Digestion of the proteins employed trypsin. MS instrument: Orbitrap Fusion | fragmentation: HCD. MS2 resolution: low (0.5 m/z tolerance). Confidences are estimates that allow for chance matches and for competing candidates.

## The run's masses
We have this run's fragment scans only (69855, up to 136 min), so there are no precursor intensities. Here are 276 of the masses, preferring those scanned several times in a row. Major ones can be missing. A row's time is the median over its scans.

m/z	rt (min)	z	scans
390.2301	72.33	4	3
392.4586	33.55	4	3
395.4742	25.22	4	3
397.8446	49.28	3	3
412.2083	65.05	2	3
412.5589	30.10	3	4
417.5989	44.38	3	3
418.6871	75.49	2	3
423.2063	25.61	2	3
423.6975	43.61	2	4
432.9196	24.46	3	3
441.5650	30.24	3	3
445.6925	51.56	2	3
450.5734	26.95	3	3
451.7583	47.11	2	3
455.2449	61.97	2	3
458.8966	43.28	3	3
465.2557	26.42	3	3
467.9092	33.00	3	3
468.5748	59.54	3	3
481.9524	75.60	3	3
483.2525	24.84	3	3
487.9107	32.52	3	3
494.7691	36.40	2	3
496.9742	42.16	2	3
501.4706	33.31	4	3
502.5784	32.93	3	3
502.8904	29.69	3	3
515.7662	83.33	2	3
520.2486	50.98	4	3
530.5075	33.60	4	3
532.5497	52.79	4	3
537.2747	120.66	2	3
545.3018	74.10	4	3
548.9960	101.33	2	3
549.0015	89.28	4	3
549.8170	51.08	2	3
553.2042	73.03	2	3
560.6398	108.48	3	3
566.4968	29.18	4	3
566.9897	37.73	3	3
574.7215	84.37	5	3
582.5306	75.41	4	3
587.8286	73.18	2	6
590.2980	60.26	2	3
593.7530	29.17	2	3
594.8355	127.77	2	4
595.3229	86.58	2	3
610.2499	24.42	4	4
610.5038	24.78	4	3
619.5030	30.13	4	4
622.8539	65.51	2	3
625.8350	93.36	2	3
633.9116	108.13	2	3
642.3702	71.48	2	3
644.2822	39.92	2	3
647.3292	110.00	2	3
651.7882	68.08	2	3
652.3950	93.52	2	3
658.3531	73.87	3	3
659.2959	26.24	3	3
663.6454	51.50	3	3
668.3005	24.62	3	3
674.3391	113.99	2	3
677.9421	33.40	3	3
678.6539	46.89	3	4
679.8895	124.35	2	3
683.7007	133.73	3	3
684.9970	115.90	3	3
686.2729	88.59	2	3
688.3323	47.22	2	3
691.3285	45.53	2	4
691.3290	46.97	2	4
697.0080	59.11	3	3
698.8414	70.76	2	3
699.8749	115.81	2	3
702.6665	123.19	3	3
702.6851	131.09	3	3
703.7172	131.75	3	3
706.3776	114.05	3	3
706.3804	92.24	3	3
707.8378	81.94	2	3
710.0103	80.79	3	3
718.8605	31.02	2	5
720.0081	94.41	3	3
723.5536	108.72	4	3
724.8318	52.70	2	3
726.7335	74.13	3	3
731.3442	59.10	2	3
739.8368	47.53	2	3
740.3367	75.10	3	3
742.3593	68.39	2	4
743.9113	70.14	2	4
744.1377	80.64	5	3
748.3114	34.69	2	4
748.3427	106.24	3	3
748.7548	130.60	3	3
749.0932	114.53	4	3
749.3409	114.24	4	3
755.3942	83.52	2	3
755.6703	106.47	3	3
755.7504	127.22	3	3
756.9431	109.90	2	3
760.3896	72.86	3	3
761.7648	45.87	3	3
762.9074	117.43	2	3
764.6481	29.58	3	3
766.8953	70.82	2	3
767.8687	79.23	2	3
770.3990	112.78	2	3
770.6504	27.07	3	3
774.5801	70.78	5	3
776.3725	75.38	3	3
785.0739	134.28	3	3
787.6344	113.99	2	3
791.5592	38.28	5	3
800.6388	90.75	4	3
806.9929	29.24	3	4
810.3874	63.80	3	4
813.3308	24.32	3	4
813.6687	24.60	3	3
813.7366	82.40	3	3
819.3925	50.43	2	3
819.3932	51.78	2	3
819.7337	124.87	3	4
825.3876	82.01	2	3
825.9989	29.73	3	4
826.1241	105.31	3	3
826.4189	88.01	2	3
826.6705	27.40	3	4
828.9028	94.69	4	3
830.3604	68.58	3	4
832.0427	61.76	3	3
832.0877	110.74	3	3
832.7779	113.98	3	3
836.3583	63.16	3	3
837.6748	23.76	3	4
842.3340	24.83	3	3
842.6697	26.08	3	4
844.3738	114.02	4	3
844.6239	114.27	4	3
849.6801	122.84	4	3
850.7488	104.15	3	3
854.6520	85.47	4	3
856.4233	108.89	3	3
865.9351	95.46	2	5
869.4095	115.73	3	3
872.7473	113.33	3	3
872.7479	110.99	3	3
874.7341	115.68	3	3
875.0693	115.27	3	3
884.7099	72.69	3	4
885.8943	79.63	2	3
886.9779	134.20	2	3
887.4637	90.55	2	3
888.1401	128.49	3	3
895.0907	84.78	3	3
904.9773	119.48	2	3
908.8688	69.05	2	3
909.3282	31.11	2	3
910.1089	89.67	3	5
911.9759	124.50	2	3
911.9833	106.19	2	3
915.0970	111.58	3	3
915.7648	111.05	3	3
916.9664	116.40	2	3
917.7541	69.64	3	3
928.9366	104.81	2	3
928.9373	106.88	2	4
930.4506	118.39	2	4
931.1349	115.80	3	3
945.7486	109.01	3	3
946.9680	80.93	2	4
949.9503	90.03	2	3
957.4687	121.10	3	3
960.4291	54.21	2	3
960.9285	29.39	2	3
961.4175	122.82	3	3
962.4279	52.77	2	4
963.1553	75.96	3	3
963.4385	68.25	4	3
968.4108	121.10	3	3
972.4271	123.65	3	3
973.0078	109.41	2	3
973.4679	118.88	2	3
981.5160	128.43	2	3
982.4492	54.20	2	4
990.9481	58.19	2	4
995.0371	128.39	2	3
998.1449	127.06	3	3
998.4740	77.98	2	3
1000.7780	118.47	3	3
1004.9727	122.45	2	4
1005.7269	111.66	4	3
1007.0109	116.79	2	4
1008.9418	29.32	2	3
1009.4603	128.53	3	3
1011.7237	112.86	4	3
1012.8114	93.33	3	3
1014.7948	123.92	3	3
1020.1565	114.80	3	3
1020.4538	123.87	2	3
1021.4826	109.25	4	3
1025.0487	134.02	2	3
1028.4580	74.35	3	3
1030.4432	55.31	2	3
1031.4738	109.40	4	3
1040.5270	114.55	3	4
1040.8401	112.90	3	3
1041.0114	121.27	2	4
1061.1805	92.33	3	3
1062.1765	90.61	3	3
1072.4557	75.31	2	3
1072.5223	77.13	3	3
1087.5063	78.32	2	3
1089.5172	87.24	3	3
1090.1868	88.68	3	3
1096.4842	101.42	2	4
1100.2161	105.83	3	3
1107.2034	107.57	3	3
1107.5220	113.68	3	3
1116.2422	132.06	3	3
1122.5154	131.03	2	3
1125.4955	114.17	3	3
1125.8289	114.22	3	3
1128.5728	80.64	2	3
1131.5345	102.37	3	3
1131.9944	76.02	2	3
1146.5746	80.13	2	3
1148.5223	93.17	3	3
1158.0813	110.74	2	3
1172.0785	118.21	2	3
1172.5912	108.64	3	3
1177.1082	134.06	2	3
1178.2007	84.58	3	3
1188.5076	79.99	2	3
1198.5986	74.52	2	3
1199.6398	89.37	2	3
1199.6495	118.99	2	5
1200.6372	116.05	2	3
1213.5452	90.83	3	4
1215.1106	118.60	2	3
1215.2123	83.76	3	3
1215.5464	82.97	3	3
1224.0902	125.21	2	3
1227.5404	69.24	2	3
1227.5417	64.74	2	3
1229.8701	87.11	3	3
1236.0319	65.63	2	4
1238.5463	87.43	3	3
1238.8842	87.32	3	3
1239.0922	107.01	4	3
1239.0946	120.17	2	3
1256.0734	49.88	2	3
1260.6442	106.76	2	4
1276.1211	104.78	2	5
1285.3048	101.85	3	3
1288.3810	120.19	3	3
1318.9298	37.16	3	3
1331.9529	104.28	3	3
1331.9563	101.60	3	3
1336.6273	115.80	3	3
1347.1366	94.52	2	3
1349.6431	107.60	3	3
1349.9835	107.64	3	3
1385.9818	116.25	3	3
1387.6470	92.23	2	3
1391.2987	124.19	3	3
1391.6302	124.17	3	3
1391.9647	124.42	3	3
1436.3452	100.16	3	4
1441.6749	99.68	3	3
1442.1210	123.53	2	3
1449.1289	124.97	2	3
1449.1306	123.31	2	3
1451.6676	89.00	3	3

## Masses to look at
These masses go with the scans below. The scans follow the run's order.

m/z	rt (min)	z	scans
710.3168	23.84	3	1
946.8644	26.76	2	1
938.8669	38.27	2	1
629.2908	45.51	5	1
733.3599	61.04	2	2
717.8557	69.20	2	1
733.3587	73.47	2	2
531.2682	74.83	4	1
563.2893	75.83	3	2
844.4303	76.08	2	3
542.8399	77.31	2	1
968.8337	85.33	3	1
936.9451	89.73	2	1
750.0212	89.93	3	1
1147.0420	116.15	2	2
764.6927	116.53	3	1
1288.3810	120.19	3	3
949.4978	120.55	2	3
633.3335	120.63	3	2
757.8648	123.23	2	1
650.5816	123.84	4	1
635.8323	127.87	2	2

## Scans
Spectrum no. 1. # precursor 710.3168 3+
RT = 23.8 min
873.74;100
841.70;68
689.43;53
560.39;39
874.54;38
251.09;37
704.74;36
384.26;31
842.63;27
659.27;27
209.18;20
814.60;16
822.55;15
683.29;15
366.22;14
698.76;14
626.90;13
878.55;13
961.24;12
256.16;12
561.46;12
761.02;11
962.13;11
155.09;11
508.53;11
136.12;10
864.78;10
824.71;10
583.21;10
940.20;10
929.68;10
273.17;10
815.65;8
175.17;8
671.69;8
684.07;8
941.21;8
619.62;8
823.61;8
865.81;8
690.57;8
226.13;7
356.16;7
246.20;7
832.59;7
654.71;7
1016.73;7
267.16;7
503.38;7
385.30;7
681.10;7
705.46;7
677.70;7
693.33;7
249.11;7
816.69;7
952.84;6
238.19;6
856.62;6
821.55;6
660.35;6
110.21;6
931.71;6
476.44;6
Leading candidate: PGTQPQTCPTCHGSGQVQM[+15.9949]R (strong)
Assignments: 873.74 y16²⁺; 689.43 b14-H2O²⁺; 704.74 p-H2O³⁺; 384.26 b4; 366.22 b4-H2O; 698.76 b14²⁺; 878.55 y8; 256.16 b3; 761.02 y14²⁺; 155.09 b2; 508.53 y9²⁺; 824.71 y15²⁺; 175.17 y1; 1016.73 y19²⁺; 385.30 b4 M+1; 693.33 b7-NH3; 238.19 b3-H2O; 821.55 y7; 110.21 immonium H

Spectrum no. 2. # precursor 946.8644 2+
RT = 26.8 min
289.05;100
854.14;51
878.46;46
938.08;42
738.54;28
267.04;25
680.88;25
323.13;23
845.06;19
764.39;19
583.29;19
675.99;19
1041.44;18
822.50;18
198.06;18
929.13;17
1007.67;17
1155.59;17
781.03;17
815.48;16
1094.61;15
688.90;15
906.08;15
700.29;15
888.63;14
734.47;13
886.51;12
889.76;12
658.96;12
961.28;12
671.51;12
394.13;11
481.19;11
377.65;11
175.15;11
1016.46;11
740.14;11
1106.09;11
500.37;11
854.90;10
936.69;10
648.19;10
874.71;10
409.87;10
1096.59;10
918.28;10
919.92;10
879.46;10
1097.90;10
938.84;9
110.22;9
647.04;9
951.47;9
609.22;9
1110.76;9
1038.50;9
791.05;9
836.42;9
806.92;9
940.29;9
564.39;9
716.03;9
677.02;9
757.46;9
Leading candidate: M(ox)MDSQENYGSSM(ox)GGPNR (weak); MM(ox)DSQENYGSSM(ox)GGPNR (weak)
Same sequence; the site is what is uncertain.
Assignments, taking the likeliest candidate: 289.05 y2; 878.46 y9; 938.08 p-H2O²⁺; 1041.44 y10; 1155.59 y11; 734.47 y7; 394.13 b3; 481.19 b4; 175.15 y1; 500.37 y5; 879.46 y9 M+1; 609.22 b5

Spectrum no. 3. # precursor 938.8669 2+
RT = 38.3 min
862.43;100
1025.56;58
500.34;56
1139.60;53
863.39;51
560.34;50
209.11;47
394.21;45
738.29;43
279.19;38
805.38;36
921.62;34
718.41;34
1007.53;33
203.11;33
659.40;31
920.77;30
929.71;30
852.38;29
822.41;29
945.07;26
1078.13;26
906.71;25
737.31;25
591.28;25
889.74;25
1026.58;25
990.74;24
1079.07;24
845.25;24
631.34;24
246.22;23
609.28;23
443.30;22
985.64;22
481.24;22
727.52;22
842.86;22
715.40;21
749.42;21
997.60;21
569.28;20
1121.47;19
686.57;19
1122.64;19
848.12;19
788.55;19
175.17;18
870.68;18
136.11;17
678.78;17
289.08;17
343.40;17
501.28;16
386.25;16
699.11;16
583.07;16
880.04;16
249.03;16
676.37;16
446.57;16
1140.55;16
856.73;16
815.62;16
Leading candidate: M(ox)MDSQENYGSSMGGPNR (moderate); MM(ox)DSQENYGSSMGGPNR (very weak)
Same sequence; the site is what is uncertain.
Assignments, taking the likeliest candidate: 862.43 y9; 1025.56 y10; 500.34 y5; 1139.60 y11; 863.39 y9 M+1; 394.21 b3; 738.29 b6; 279.19 b2; 805.38 y8; 718.41 y7; 929.71 p-H2O²⁺; 852.38 b7; 591.28 b5-H2O; 1026.58 y10 M+1; 631.34 y6; 609.28 b5; 443.30 y4; 481.24 b4; 175.17 y1; 136.11 immonium Y; 501.28 y5 M+1; 386.25 y3; 699.11 y13²⁺; 1140.55 y11 M+1

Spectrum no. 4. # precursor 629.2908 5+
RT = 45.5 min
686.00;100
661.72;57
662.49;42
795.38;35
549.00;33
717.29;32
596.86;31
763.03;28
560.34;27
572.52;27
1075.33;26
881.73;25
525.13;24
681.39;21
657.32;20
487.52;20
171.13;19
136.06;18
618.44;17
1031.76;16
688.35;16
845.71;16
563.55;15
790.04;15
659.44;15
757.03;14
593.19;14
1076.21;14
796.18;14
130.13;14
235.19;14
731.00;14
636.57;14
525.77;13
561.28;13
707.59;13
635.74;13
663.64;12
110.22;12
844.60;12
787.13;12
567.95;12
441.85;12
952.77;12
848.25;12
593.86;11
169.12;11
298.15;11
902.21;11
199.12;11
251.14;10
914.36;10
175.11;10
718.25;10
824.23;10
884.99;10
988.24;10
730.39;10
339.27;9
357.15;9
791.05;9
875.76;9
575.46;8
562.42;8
Leading candidate: EGESPTASPHSSATDDLHHSDRYQTFLR at M+1 (very strong)
Assignments: 661.72 y10²⁺ or b14-H2O²⁺; 795.38 y20³⁺; 717.29 y18³⁺; 1075.33 y18²⁺; 136.06 immonium Y; 1031.76 y17²⁺; 110.22 immonium H; 844.60 y13²⁺; 787.13 y12²⁺; 952.77 y15²⁺; 169.12 b2-H2O; 298.15 b3-H2O; 902.21 y14²⁺; 175.11 y1; 824.23 y21³⁺; 988.24 y16²⁺; 730.39 y11²⁺

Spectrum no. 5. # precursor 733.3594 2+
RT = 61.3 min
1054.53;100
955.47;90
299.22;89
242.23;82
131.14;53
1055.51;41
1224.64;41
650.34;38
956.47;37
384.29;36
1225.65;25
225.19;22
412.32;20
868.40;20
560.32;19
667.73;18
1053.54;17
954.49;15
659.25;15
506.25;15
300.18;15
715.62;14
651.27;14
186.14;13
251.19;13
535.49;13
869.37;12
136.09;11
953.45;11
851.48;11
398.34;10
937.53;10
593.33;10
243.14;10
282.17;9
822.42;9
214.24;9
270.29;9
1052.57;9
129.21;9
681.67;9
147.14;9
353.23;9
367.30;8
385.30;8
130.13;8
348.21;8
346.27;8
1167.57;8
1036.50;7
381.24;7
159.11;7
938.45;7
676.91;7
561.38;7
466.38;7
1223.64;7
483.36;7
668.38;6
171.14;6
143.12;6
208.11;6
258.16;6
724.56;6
Leading candidate: LQGIVSW[+31.9898]GSGCAQK (weak)
Assignments: 1054.53 y10; 955.47 y9; 299.22 b3; 242.23 b2; 1055.51 y10 M+1; 1224.64 y12; 650.34 y7; 956.47 y9 M+1; 384.29 a4; 1225.65 y12 M+1; 225.19 b2-NH3; 412.32 b4; 868.40 y8; 506.25 y5; 651.27 y7 M+1; 869.37 y8 M+1; 851.48 y8-NH3; 937.53 y9-H2O; 593.33 y6; 282.17 b3-NH3; 214.24 a2; 129.21 y1-H2O; 147.14 y1; 346.27 y3; 1167.57 y11; 1036.50 y10-H2O; 676.91 y13²⁺; 483.36 a5; 258.16 y2-NH3; 724.56 p-H2O²⁺

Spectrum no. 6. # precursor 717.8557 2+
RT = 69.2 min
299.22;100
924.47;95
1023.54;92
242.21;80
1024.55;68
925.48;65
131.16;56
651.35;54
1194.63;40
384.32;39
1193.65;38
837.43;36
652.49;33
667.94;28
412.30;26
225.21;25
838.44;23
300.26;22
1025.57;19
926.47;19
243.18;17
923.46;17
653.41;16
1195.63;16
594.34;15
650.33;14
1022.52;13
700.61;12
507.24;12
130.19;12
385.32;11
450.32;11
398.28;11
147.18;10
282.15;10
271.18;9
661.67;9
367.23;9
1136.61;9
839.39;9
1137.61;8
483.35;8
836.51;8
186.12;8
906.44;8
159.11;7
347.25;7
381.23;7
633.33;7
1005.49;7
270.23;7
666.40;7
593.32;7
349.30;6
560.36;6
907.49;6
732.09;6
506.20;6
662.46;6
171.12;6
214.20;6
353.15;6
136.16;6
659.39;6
Leading candidate: LQGIVSWGSGCAQ[+0.9840]K (strong)
Assignments: 299.22 b3; 924.47 y9; 1023.54 y10; 242.21 b2; 1024.55 y10 M+1; 925.48 y9 M+1; 651.35 y7; 384.32 a4; 1193.65 y12; 837.43 y8; 412.30 b4; 225.21 b2-NH3; 838.44 y8 M+1; 594.34 y6; 507.24 y5; 130.19 y1-NH3; 450.32 y4; 147.18 y1; 282.15 b3-NH3; 271.18 a3; 661.67 y13²⁺; 1136.61 y11; 483.35 a5; 906.44 y9-H2O; 159.11 immonium W; 347.25 y3; 633.33 y7-H2O; 1005.49 y10-H2O; 214.20 a2

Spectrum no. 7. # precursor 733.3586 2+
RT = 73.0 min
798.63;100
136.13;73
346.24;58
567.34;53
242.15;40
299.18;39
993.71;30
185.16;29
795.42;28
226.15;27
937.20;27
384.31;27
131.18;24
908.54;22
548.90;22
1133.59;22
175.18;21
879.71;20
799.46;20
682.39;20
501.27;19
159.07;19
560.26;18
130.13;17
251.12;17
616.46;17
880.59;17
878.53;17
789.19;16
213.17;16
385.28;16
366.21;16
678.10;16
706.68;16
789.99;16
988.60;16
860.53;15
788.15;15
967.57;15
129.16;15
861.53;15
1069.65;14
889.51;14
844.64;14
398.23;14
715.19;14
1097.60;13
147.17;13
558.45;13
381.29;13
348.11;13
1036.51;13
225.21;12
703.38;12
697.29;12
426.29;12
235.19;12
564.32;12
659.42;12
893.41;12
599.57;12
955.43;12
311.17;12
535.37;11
Leading candidate: LQGIVSWGSGC[+31.9898]AQK (weak)
Assignments: 346.24 y3; 242.15 b2; 299.18 b3; 384.31 a4; 682.39 y7; 159.07 immonium W; 130.13 y1-NH3; 967.57 b10-H2O; 129.16 y1-H2O; 147.17 y1; 1036.51 y10-H2O; 225.21 b2-NH3; 955.43 y9

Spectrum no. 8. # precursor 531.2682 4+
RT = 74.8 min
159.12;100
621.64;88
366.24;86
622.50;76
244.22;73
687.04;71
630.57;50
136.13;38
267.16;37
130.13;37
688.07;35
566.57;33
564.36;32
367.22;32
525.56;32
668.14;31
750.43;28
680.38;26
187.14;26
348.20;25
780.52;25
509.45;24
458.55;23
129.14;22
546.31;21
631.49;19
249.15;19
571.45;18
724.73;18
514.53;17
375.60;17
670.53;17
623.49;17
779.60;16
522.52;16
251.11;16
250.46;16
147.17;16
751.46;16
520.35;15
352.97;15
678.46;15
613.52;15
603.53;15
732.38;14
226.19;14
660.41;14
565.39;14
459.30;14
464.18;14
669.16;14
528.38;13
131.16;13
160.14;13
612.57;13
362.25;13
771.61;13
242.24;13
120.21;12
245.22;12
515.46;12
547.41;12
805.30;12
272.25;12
Leading candidate: EHVPTWLQNTHVYSWPK (very strong)
Assignments: 159.12 immonium W; 366.24 b3; 244.22 y2; 687.04 y11²⁺; 630.57 y10²⁺; 136.13 immonium Y; 267.16 b2; 566.57 y9²⁺; 564.36 b5; 750.43 b6; 680.38 y5; 348.20 b3-H2O; 509.45 y8²⁺; 129.14 y1-H2O; 546.31 b5-H2O; 249.15 b2-H2O; 147.17 y1; 751.46 b6 M+1; 732.38 b6-H2O; 226.19 y2-H2O; 565.39 b5 M+1

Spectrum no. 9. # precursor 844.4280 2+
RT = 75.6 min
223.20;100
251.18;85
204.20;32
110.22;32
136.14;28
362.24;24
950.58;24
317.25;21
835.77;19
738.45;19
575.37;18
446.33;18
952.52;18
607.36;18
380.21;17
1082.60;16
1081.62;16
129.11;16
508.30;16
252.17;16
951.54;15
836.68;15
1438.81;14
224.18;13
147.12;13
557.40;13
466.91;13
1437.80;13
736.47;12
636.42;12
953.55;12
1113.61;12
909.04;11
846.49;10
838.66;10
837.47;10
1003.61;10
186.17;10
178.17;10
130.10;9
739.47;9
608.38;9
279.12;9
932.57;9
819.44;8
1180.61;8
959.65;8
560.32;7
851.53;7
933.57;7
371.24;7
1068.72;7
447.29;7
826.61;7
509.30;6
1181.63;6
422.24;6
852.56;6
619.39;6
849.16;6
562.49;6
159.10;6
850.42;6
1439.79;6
Leading candidate: HIEQVETLYEELGK (very strong)
Assignments: 223.20 a2; 251.18 b2; 204.20 y2; 136.14 immonium Y; 362.24 b3-H2O; 950.58 b8; 317.25 y3; 835.77 p-H2O²⁺; 738.45 y6; 575.37 y5; 446.33 y4; 952.52 y8; 607.36 b5; 380.21 b3; 1081.62 y9; 129.11 y1-H2O; 508.30 b4; 951.54 b8 M+1; 147.12 y1; 557.40 b9²⁺ or y5-H2O; 1437.80 y12; 736.47 b6; 953.55 y8 M+1; 1113.61 b9; 837.47 b7; 186.17 y2-H2O; 739.47 y6 M+1; 608.38 b5 M+1; 932.57 b8-H2O; 819.44 b7-H2O; 1180.61 y10; 851.53 y7; 447.29 y4 M+1; 509.30 b4 M+1; 1181.63 y10 M+1

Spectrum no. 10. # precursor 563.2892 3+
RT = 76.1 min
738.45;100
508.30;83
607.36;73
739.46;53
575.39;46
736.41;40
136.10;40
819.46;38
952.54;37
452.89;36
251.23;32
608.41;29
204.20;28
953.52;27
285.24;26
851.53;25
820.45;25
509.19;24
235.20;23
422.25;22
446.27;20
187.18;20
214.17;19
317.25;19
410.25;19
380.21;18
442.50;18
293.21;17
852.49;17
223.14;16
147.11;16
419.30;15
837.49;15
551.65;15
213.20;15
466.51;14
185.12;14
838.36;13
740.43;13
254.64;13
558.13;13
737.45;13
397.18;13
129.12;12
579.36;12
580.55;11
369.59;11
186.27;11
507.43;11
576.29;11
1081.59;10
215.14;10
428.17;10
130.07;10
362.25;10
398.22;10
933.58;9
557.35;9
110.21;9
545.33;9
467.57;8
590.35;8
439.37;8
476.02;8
Same neutral mass as scan 9, in a different charge state. Shared peaks include that scan's y2, y3, y4, y5, y6, y7, y8 and y9.
Leading candidate: HIEQVETLYEELGK (very strong)
Assignments: 738.45 y6; 508.30 b4; 607.36 b5; 739.46 y6 M+1; 575.39 y5; 736.41 b6; 136.10 immonium Y; 819.46 b7-H2O; 952.54 y8; 251.23 b2; 608.41 b5 M+1; 204.20 y2; 953.52 y8 M+1; 851.53 y7; 820.45 b7-H2O M+1; 509.19 b4 M+1; 446.27 y4; 187.18 y2-NH3; 317.25 y3; 410.25 b7-H2O²⁺; 380.21 b3; 852.49 y7 M+1; 147.11 y1; 419.30 b7²⁺; 837.49 b7; 254.64 b4²⁺; 737.45 b6 M+1; 129.12 y1-H2O; 579.36 a5; 576.29 y5 M+1; 1081.59 y9; 362.25 b3-H2O; 110.21 immonium H; 590.35 b5-NH3; 476.02 b8²⁺

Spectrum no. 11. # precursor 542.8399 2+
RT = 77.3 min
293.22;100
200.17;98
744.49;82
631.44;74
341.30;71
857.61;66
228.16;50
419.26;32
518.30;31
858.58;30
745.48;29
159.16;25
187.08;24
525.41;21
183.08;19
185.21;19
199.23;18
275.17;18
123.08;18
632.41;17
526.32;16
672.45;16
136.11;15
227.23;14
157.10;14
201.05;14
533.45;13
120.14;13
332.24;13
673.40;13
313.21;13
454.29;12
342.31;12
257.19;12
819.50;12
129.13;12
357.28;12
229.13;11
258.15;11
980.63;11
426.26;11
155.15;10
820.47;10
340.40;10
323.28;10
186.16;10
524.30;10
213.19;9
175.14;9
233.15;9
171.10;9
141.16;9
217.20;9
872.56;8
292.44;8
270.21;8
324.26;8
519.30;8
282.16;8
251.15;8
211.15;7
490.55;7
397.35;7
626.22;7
Leading candidate: NLLIIVSGAGK (very strong)
Assignments: 200.17 a2; 744.49 y8; 631.44 y7; 341.30 b3; 857.61 y9; 228.16 b2; 419.26 y5; 518.30 y6; 858.58 y9 M+1; 745.48 y8 M+1; 275.17 y3; 632.41 y7 M+1; 332.24 y4; 313.21 a3; 454.29 b4; 257.19 y3-H2O; 129.13 y1-H2O; 426.26 a4; 323.28 b3-H2O; 519.30 y6 M+1; 211.15 b2-NH3

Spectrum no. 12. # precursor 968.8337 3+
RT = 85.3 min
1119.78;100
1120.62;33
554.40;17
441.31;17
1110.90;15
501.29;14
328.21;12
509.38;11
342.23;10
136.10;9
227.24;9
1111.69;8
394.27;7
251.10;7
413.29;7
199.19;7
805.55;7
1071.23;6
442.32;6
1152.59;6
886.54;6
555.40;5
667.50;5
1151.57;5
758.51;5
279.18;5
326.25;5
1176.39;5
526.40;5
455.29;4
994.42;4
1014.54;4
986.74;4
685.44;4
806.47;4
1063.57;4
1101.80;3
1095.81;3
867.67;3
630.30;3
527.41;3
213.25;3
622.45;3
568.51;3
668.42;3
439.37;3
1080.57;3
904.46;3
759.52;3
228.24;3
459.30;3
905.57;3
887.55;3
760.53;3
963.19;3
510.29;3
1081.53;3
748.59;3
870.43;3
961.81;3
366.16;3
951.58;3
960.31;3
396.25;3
Leading candidate: ILDVLIPPAKN(deam)NWGQTEQQQEPSAAR (weak); ILDVLIPPAKNN(deam)WGQTEQQQEPSAAR (very weak); ILDVLIPPAKNNWGQ(deam)TEQQQEPSAAR (very weak)
Same sequence; the site is what is uncertain.
Assignments, taking the likeliest candidate: 1119.78 y20²⁺; 554.40 b5; 441.31 b4; 1110.90 y20-H2O²⁺ or y20-NH3²⁺; 501.29 y5; 342.23 b3; 227.24 b2; 413.29 a4; 199.19 a2; 1071.23 y19²⁺; 442.32 b4 M+1; 886.54 y8; 555.40 b5 M+1; 667.50 b6; 526.40 a5; 1014.54 y9; 630.30 y6; 887.55 y8 M+1

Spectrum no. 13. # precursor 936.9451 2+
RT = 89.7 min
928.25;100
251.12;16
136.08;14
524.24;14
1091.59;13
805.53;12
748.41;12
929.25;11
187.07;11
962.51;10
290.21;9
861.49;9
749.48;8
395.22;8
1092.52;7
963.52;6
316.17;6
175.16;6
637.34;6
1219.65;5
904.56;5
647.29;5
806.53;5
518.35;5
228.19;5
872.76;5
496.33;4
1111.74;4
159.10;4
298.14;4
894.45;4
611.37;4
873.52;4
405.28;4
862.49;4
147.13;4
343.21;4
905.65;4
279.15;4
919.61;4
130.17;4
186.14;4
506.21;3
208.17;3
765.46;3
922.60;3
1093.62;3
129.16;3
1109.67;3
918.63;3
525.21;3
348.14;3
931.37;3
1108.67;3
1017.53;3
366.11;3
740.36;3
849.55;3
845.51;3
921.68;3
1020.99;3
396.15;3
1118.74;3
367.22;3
Leading candidate: QPGEELQETLTELDDR (very strong)
Assignments: 928.25 p-H2O²⁺; 524.24 b5-NH3; 1091.59 y9; 748.41 y6; 962.51 y8; 290.21 y2; 861.49 y7; 395.22 b4-NH3; 1092.52 y9 M+1; 963.52 y8 M+1; 175.16 y1; 637.34 b6-NH3; 1219.65 y10; 647.29 y5; 518.35 y4; 894.45 b8-NH3; 405.28 y3; 862.49 y7 M+1; 208.17 b2-H2O; 765.46 b7-NH3; 525.21 b5-NH3 M+1

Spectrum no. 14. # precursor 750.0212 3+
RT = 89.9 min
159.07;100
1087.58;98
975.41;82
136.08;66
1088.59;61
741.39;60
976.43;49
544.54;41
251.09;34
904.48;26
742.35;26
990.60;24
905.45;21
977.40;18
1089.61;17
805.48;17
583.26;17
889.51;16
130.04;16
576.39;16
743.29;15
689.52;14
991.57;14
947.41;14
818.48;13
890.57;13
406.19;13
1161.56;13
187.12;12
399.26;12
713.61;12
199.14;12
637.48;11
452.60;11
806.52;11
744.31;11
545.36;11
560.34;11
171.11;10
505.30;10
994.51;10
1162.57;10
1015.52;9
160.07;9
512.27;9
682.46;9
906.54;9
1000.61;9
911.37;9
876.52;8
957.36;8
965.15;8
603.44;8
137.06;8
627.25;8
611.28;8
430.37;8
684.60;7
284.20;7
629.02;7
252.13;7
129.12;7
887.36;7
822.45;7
Leading candidate: HLCGDTNYAWPTAEIAVMGAK (strong)
Assignments: 159.07 immonium W; 1087.58 y11; 975.41 b9; 136.08 immonium Y; 1088.59 y11 M+1; 741.39 b7; 976.43 b9 M+1; 544.54 y11²⁺; 251.09 b2; 904.48 b8; 742.35 b7 M+1; 990.60 y10; 889.51 y9; 576.39 y6; 689.52 y7; 991.57 y10 M+1; 947.41 a9; 818.48 y8; 406.19 y4; 1161.56 b10; 637.48 y12²⁺; 505.30 y5; 1162.57 b10 M+1; 957.36 b9-H2O; 627.25 b6; 129.12 y1-H2O; 887.36 b8-NH3

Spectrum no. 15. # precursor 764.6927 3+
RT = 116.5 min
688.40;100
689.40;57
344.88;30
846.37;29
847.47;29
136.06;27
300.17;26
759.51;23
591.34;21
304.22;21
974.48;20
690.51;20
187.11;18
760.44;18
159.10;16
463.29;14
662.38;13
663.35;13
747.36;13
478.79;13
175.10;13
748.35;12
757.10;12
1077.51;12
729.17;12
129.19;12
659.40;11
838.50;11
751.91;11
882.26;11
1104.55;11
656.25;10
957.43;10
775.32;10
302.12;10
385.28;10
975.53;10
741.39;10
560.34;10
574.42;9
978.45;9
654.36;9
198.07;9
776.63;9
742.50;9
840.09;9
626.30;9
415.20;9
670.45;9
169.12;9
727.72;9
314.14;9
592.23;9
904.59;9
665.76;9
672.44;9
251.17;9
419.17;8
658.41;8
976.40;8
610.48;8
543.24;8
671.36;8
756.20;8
Leading candidate: DALYQAIDDALEQSAPATDER (very strong)
Assignments: 688.40 y6; 689.40 y6 M+1; 344.88 y6²⁺; 846.37 y8; 136.06 immonium Y; 300.17 b3; 759.51 y7 or y14²⁺; 591.34 y5 or b5; 304.22 y2; 974.48 y9; 187.11 b2; 159.10 a2; 463.29 b4; 662.38 b6; 175.10 y1; 975.53 y9 M+1; 741.39 y7-H2O; 169.12 b2-H2O; 419.17 y3

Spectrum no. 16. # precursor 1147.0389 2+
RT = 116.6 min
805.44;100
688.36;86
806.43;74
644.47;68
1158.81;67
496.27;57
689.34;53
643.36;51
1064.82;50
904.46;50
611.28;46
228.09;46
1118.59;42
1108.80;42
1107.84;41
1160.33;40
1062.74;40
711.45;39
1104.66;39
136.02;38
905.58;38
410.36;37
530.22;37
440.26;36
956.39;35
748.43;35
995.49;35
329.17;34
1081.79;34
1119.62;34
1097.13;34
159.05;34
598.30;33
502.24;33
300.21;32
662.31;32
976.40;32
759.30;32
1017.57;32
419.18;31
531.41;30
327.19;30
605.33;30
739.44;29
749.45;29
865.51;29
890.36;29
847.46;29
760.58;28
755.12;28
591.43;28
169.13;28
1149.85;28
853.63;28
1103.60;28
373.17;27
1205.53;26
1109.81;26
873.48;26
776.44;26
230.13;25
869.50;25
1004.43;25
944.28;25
Leading candidate: DALYQAIDDALEQSAPATDER at M+1 (moderate)
Assignments: 688.36 y6; 644.47 y12²⁺; 136.02 immonium Y; 159.05 a2; 300.21 b3; 662.31 b6; 759.30 y7; 419.18 y3; 890.36 b8; 591.43 b5 or y5; 169.13 b2-H2O; 1103.60 y10; 873.48 b8-NH3

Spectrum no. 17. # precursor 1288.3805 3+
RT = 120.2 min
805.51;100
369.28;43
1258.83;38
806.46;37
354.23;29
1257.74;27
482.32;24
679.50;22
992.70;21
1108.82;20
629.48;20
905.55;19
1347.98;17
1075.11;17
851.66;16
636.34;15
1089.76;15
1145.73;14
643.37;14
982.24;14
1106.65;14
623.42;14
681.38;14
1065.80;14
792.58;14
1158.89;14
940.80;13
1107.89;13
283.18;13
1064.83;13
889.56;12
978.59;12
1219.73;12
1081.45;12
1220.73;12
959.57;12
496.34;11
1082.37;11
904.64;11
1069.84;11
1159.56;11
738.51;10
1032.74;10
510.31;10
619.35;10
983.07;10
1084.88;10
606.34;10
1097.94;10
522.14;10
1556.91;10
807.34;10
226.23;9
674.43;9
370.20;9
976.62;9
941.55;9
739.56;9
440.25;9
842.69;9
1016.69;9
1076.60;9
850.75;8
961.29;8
Leading candidate: KPGILGDSPLGALQPGAQPANPLLGELPAGGGLPPELPPR at M+1 (moderate); KPGILGDSPLGALQPGAQPAN(deam)PLLGELPAGGGLPPELPPR (very weak)
Assignments, taking the likeliest candidate: 805.51 y7; 369.28 y3; 806.46 y7 M+1; 1257.74 y13; 482.32 y4; 629.48 y13²⁺; 1089.76 y11; 1145.73 y23²⁺; 1106.65 b12; 681.38 b7; 940.80 y19²⁺; 283.18 b3; 978.59 b10; 1219.73 b13; 1032.74 y10; 1556.91 y16; 226.23 b2; 674.43 b14²⁺; 370.20 y3 M+1

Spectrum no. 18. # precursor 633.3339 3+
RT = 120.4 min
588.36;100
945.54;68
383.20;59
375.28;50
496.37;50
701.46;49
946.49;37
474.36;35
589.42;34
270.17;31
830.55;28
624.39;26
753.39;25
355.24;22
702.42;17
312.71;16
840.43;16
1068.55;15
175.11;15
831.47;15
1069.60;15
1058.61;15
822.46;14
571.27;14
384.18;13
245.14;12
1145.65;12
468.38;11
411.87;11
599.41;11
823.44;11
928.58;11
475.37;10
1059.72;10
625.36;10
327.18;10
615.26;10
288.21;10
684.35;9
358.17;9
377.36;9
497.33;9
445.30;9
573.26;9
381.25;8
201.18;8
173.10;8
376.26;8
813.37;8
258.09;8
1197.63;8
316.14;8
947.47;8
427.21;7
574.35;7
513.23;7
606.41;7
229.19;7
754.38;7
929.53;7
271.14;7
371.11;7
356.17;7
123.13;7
Leading candidate: PGDIIQESLDELNVSLR (very strong)
Assignments: 588.36 y5; 945.54 y8; 383.20 b4; 375.28 y3; 496.37 b5; 701.46 y6; 946.49 y8 M+1; 474.36 y4; 589.42 y5 M+1; 270.17 b3; 830.55 y7; 624.39 b6; 753.39 b7; 355.24 a4; 702.42 y6 M+1; 840.43 b8; 1068.55 b10; 175.11 y1; 831.47 y7 M+1; 1058.61 y9; 822.46 b8-H2O; 571.27 y5-NH3; 384.18 b4 M+1; 1145.65 y10; 468.38 b9-H2O²⁺ or a5; 411.87 b8-H2O²⁺; 599.41 b11²⁺; 475.37 y4 M+1; 1059.72 y9 M+1; 625.36 b6 M+1; 288.21 y2; 684.35 y6-NH3; 358.17 y3-NH3; 377.36 b7²⁺; 497.33 b5 M+1; 573.26 y10²⁺; 376.26 y3 M+1; 1197.63 b11; 606.41 b6-H2O; 754.38 b7 M+1

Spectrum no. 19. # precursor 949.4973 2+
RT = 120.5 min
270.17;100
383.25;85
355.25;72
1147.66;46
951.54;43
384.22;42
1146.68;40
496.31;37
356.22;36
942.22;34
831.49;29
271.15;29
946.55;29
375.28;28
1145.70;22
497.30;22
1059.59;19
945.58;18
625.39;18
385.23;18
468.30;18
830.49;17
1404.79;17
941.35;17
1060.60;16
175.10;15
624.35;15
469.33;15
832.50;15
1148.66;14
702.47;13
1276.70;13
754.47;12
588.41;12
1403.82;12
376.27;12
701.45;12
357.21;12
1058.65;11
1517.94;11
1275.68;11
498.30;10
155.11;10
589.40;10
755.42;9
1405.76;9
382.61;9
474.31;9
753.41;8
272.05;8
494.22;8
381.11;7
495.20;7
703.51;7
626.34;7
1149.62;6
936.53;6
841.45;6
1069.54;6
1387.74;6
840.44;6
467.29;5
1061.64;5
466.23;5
The same neutral mass as scan 18, in a different charge state and at about the same time. Recurring here: scan 18's y3, y4, y5, y6, y7, y8, y9 and y10.
Leading candidate: PGDIIQESLDELNVSLR (very strong)
Assignments: 270.17 b3; 383.25 b4; 355.25 a4; 496.31 b5; 375.28 y3; 1145.70 y10; 945.58 y8; 468.30 a5; 830.49 y7; 175.10 y1; 624.35 b6; 588.41 y5; 701.45 y6; 1058.65 y9; 155.11 b2; 474.31 y4; 753.41 b7; 936.53 b9-NH3; 840.44 b8

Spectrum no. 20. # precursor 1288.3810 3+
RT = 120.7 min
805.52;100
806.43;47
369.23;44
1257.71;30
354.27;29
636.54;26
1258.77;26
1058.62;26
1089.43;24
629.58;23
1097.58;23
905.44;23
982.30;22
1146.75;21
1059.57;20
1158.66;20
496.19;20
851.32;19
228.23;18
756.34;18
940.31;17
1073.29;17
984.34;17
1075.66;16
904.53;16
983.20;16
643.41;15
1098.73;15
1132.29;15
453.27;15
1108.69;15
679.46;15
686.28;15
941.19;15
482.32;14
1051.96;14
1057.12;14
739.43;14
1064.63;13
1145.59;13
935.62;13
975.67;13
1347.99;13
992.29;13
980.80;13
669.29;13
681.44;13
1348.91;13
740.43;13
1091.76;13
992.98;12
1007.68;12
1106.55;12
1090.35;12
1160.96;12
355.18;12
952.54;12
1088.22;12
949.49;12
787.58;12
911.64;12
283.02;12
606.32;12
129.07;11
Leading candidate: KPGILGDSPLGALQPGAQPANPLLGELPAGGGLPPELPPR at M+1 (strong)
Assignments: 805.52 y7; 806.43 y7 M+1; 369.23 y3; 1257.71 y13; 1258.77 y13 M+1; 629.58 y13²⁺; 1097.58 b23²⁺; 851.32 b18²⁺; 482.32 y4; 1145.59 y23²⁺; 975.67 y9; 992.29 b21²⁺; 681.44 b7; 1106.55 b12; 1088.22 b23-H2O²⁺; 283.02 b3

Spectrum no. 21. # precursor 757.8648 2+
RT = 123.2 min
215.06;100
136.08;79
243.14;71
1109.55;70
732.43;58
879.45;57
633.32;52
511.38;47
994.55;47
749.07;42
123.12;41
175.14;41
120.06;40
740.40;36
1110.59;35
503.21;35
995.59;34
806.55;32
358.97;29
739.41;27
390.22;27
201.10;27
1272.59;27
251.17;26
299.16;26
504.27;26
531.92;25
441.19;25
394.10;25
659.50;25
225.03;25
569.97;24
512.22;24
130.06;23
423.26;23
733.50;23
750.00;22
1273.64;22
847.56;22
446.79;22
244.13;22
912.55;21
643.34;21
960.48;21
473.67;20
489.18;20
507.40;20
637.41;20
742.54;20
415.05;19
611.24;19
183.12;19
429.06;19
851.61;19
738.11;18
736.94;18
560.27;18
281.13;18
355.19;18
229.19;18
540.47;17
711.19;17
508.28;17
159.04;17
Leading candidate: IEYDDFVECLLR (strong)
Assignments: 215.06 a2; 136.08 immonium Y; 243.14 b2; 1109.55 y9; 732.43 y6; 879.45 y7; 633.32 y5; 994.55 y8; 749.07 p-H2O²⁺; 175.14 y1; 120.06 immonium F; 1110.59 y9 M+1; 503.21 b4-H2O; 995.59 y8 M+1; 1272.59 y10; 504.27 y4; 733.50 y6 M+1; 1273.64 y10 M+1

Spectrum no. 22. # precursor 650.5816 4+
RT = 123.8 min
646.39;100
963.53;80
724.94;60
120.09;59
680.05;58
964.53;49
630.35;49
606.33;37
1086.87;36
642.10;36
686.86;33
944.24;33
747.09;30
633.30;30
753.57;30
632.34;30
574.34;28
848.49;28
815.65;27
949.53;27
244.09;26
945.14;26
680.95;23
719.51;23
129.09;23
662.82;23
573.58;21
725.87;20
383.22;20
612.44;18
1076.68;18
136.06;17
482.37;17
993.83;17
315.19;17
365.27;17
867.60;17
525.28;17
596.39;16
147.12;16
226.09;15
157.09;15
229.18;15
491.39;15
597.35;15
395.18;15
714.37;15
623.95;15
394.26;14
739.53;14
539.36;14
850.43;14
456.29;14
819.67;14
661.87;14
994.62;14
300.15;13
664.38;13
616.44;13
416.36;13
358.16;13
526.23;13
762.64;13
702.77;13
Leading candidate: QDAIDAVEQHGIVFIDEIDKICK (strong)
Assignments: 646.39 p-H2O⁴⁺; 963.53 y8; 724.94 y19³⁺; 120.09 immonium F; 680.05 b13-H2O²⁺; 964.53 y8 M+1; 606.33 y5; 1086.87 y19²⁺; 944.24 y16²⁺; 747.09 y13²⁺; 753.57 b14-H2O²⁺; 848.49 y7; 815.65 y14²⁺; 244.09 b2; 719.51 y6; 129.09 y1-H2O; 612.44 y10²⁺; 1076.68 y9; 482.37 y8²⁺; 993.83 y17²⁺; 315.19 b3; 867.60 b16-H2O²⁺; 525.28 b5-H2O; 596.39 b6-H2O; 147.12 y1; 226.09 b2-H2O; 491.39 y4; 661.87 y11²⁺; 762.64 b14²⁺ or y20³⁺

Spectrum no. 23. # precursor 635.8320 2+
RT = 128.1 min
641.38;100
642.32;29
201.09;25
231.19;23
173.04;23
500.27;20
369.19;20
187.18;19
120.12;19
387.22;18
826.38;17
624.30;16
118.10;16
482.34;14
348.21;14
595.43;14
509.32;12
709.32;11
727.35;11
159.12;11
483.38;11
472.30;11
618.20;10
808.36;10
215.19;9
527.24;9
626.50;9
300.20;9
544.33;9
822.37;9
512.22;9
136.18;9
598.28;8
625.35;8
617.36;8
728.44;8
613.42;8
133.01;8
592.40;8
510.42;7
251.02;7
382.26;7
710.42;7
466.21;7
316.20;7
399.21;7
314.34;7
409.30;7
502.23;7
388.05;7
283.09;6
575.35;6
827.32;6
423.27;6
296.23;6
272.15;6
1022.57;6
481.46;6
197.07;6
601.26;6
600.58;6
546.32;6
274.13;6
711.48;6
Leading candidate: AEFYSEVLTIV (very strong)
Assignments: 201.09 b2; 231.19 y2; 173.04 a2; 120.12 immonium F; 826.38 b7; 118.10 y1; 348.21 b3; 709.32 b6-H2O; 727.35 b6; 808.36 b7-H2O; 544.33 y5; 136.18 immonium Y; 598.28 b5; 827.32 b7 M+1; 1022.57 b9-H2O

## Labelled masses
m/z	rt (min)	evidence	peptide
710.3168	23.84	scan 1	PGTQPQTCPTCHGSGQVQM[+15.9949]R
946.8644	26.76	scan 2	M(ox)MDSQENYGSSM(ox)GGPNR (site uncertain)
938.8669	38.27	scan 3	M(ox)MDSQENYGSSMGGPNR (site uncertain)
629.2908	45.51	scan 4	EGESPTASPHSSATDDLHHSDRYQTFLR at M+1
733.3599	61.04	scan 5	LQGIVSW[+31.9898]GSGCAQK (only a guess)
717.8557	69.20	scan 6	LQGIVSWGSGCAQ[+0.9840]K
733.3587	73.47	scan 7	LQGIVSWGSGC[+31.9898]AQK (only a guess)
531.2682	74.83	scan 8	EHVPTWLQNTHVYSWPK
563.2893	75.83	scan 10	HIEQVETLYEELGK
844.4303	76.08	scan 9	HIEQVETLYEELGK
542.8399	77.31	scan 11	NLLIIVSGAGK
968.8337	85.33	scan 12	ILDVLIPPAKN(deam)NWGQTEQQQEPSAAR (site uncertain)
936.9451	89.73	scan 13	QPGEELQETLTELDDR
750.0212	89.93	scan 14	HLCGDTNYAWPTAEIAVMGAK
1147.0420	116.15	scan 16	DALYQAIDDALEQSAPATDER at M+1 (uncertain)
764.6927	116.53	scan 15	DALYQAIDDALEQSAPATDER
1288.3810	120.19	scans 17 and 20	KPGILGDSPLGALQPGAQPANPLLGELPAGGGLPPELPPR at M+1
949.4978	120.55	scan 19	PGDIIQESLDELNVSLR
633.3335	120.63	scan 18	PGDIIQESLDELNVSLR
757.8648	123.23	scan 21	IEYDDFVECLLR
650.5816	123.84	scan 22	QDAIDAVEQHGIVFIDEIDKICK
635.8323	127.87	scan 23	AEFYSEVLTIV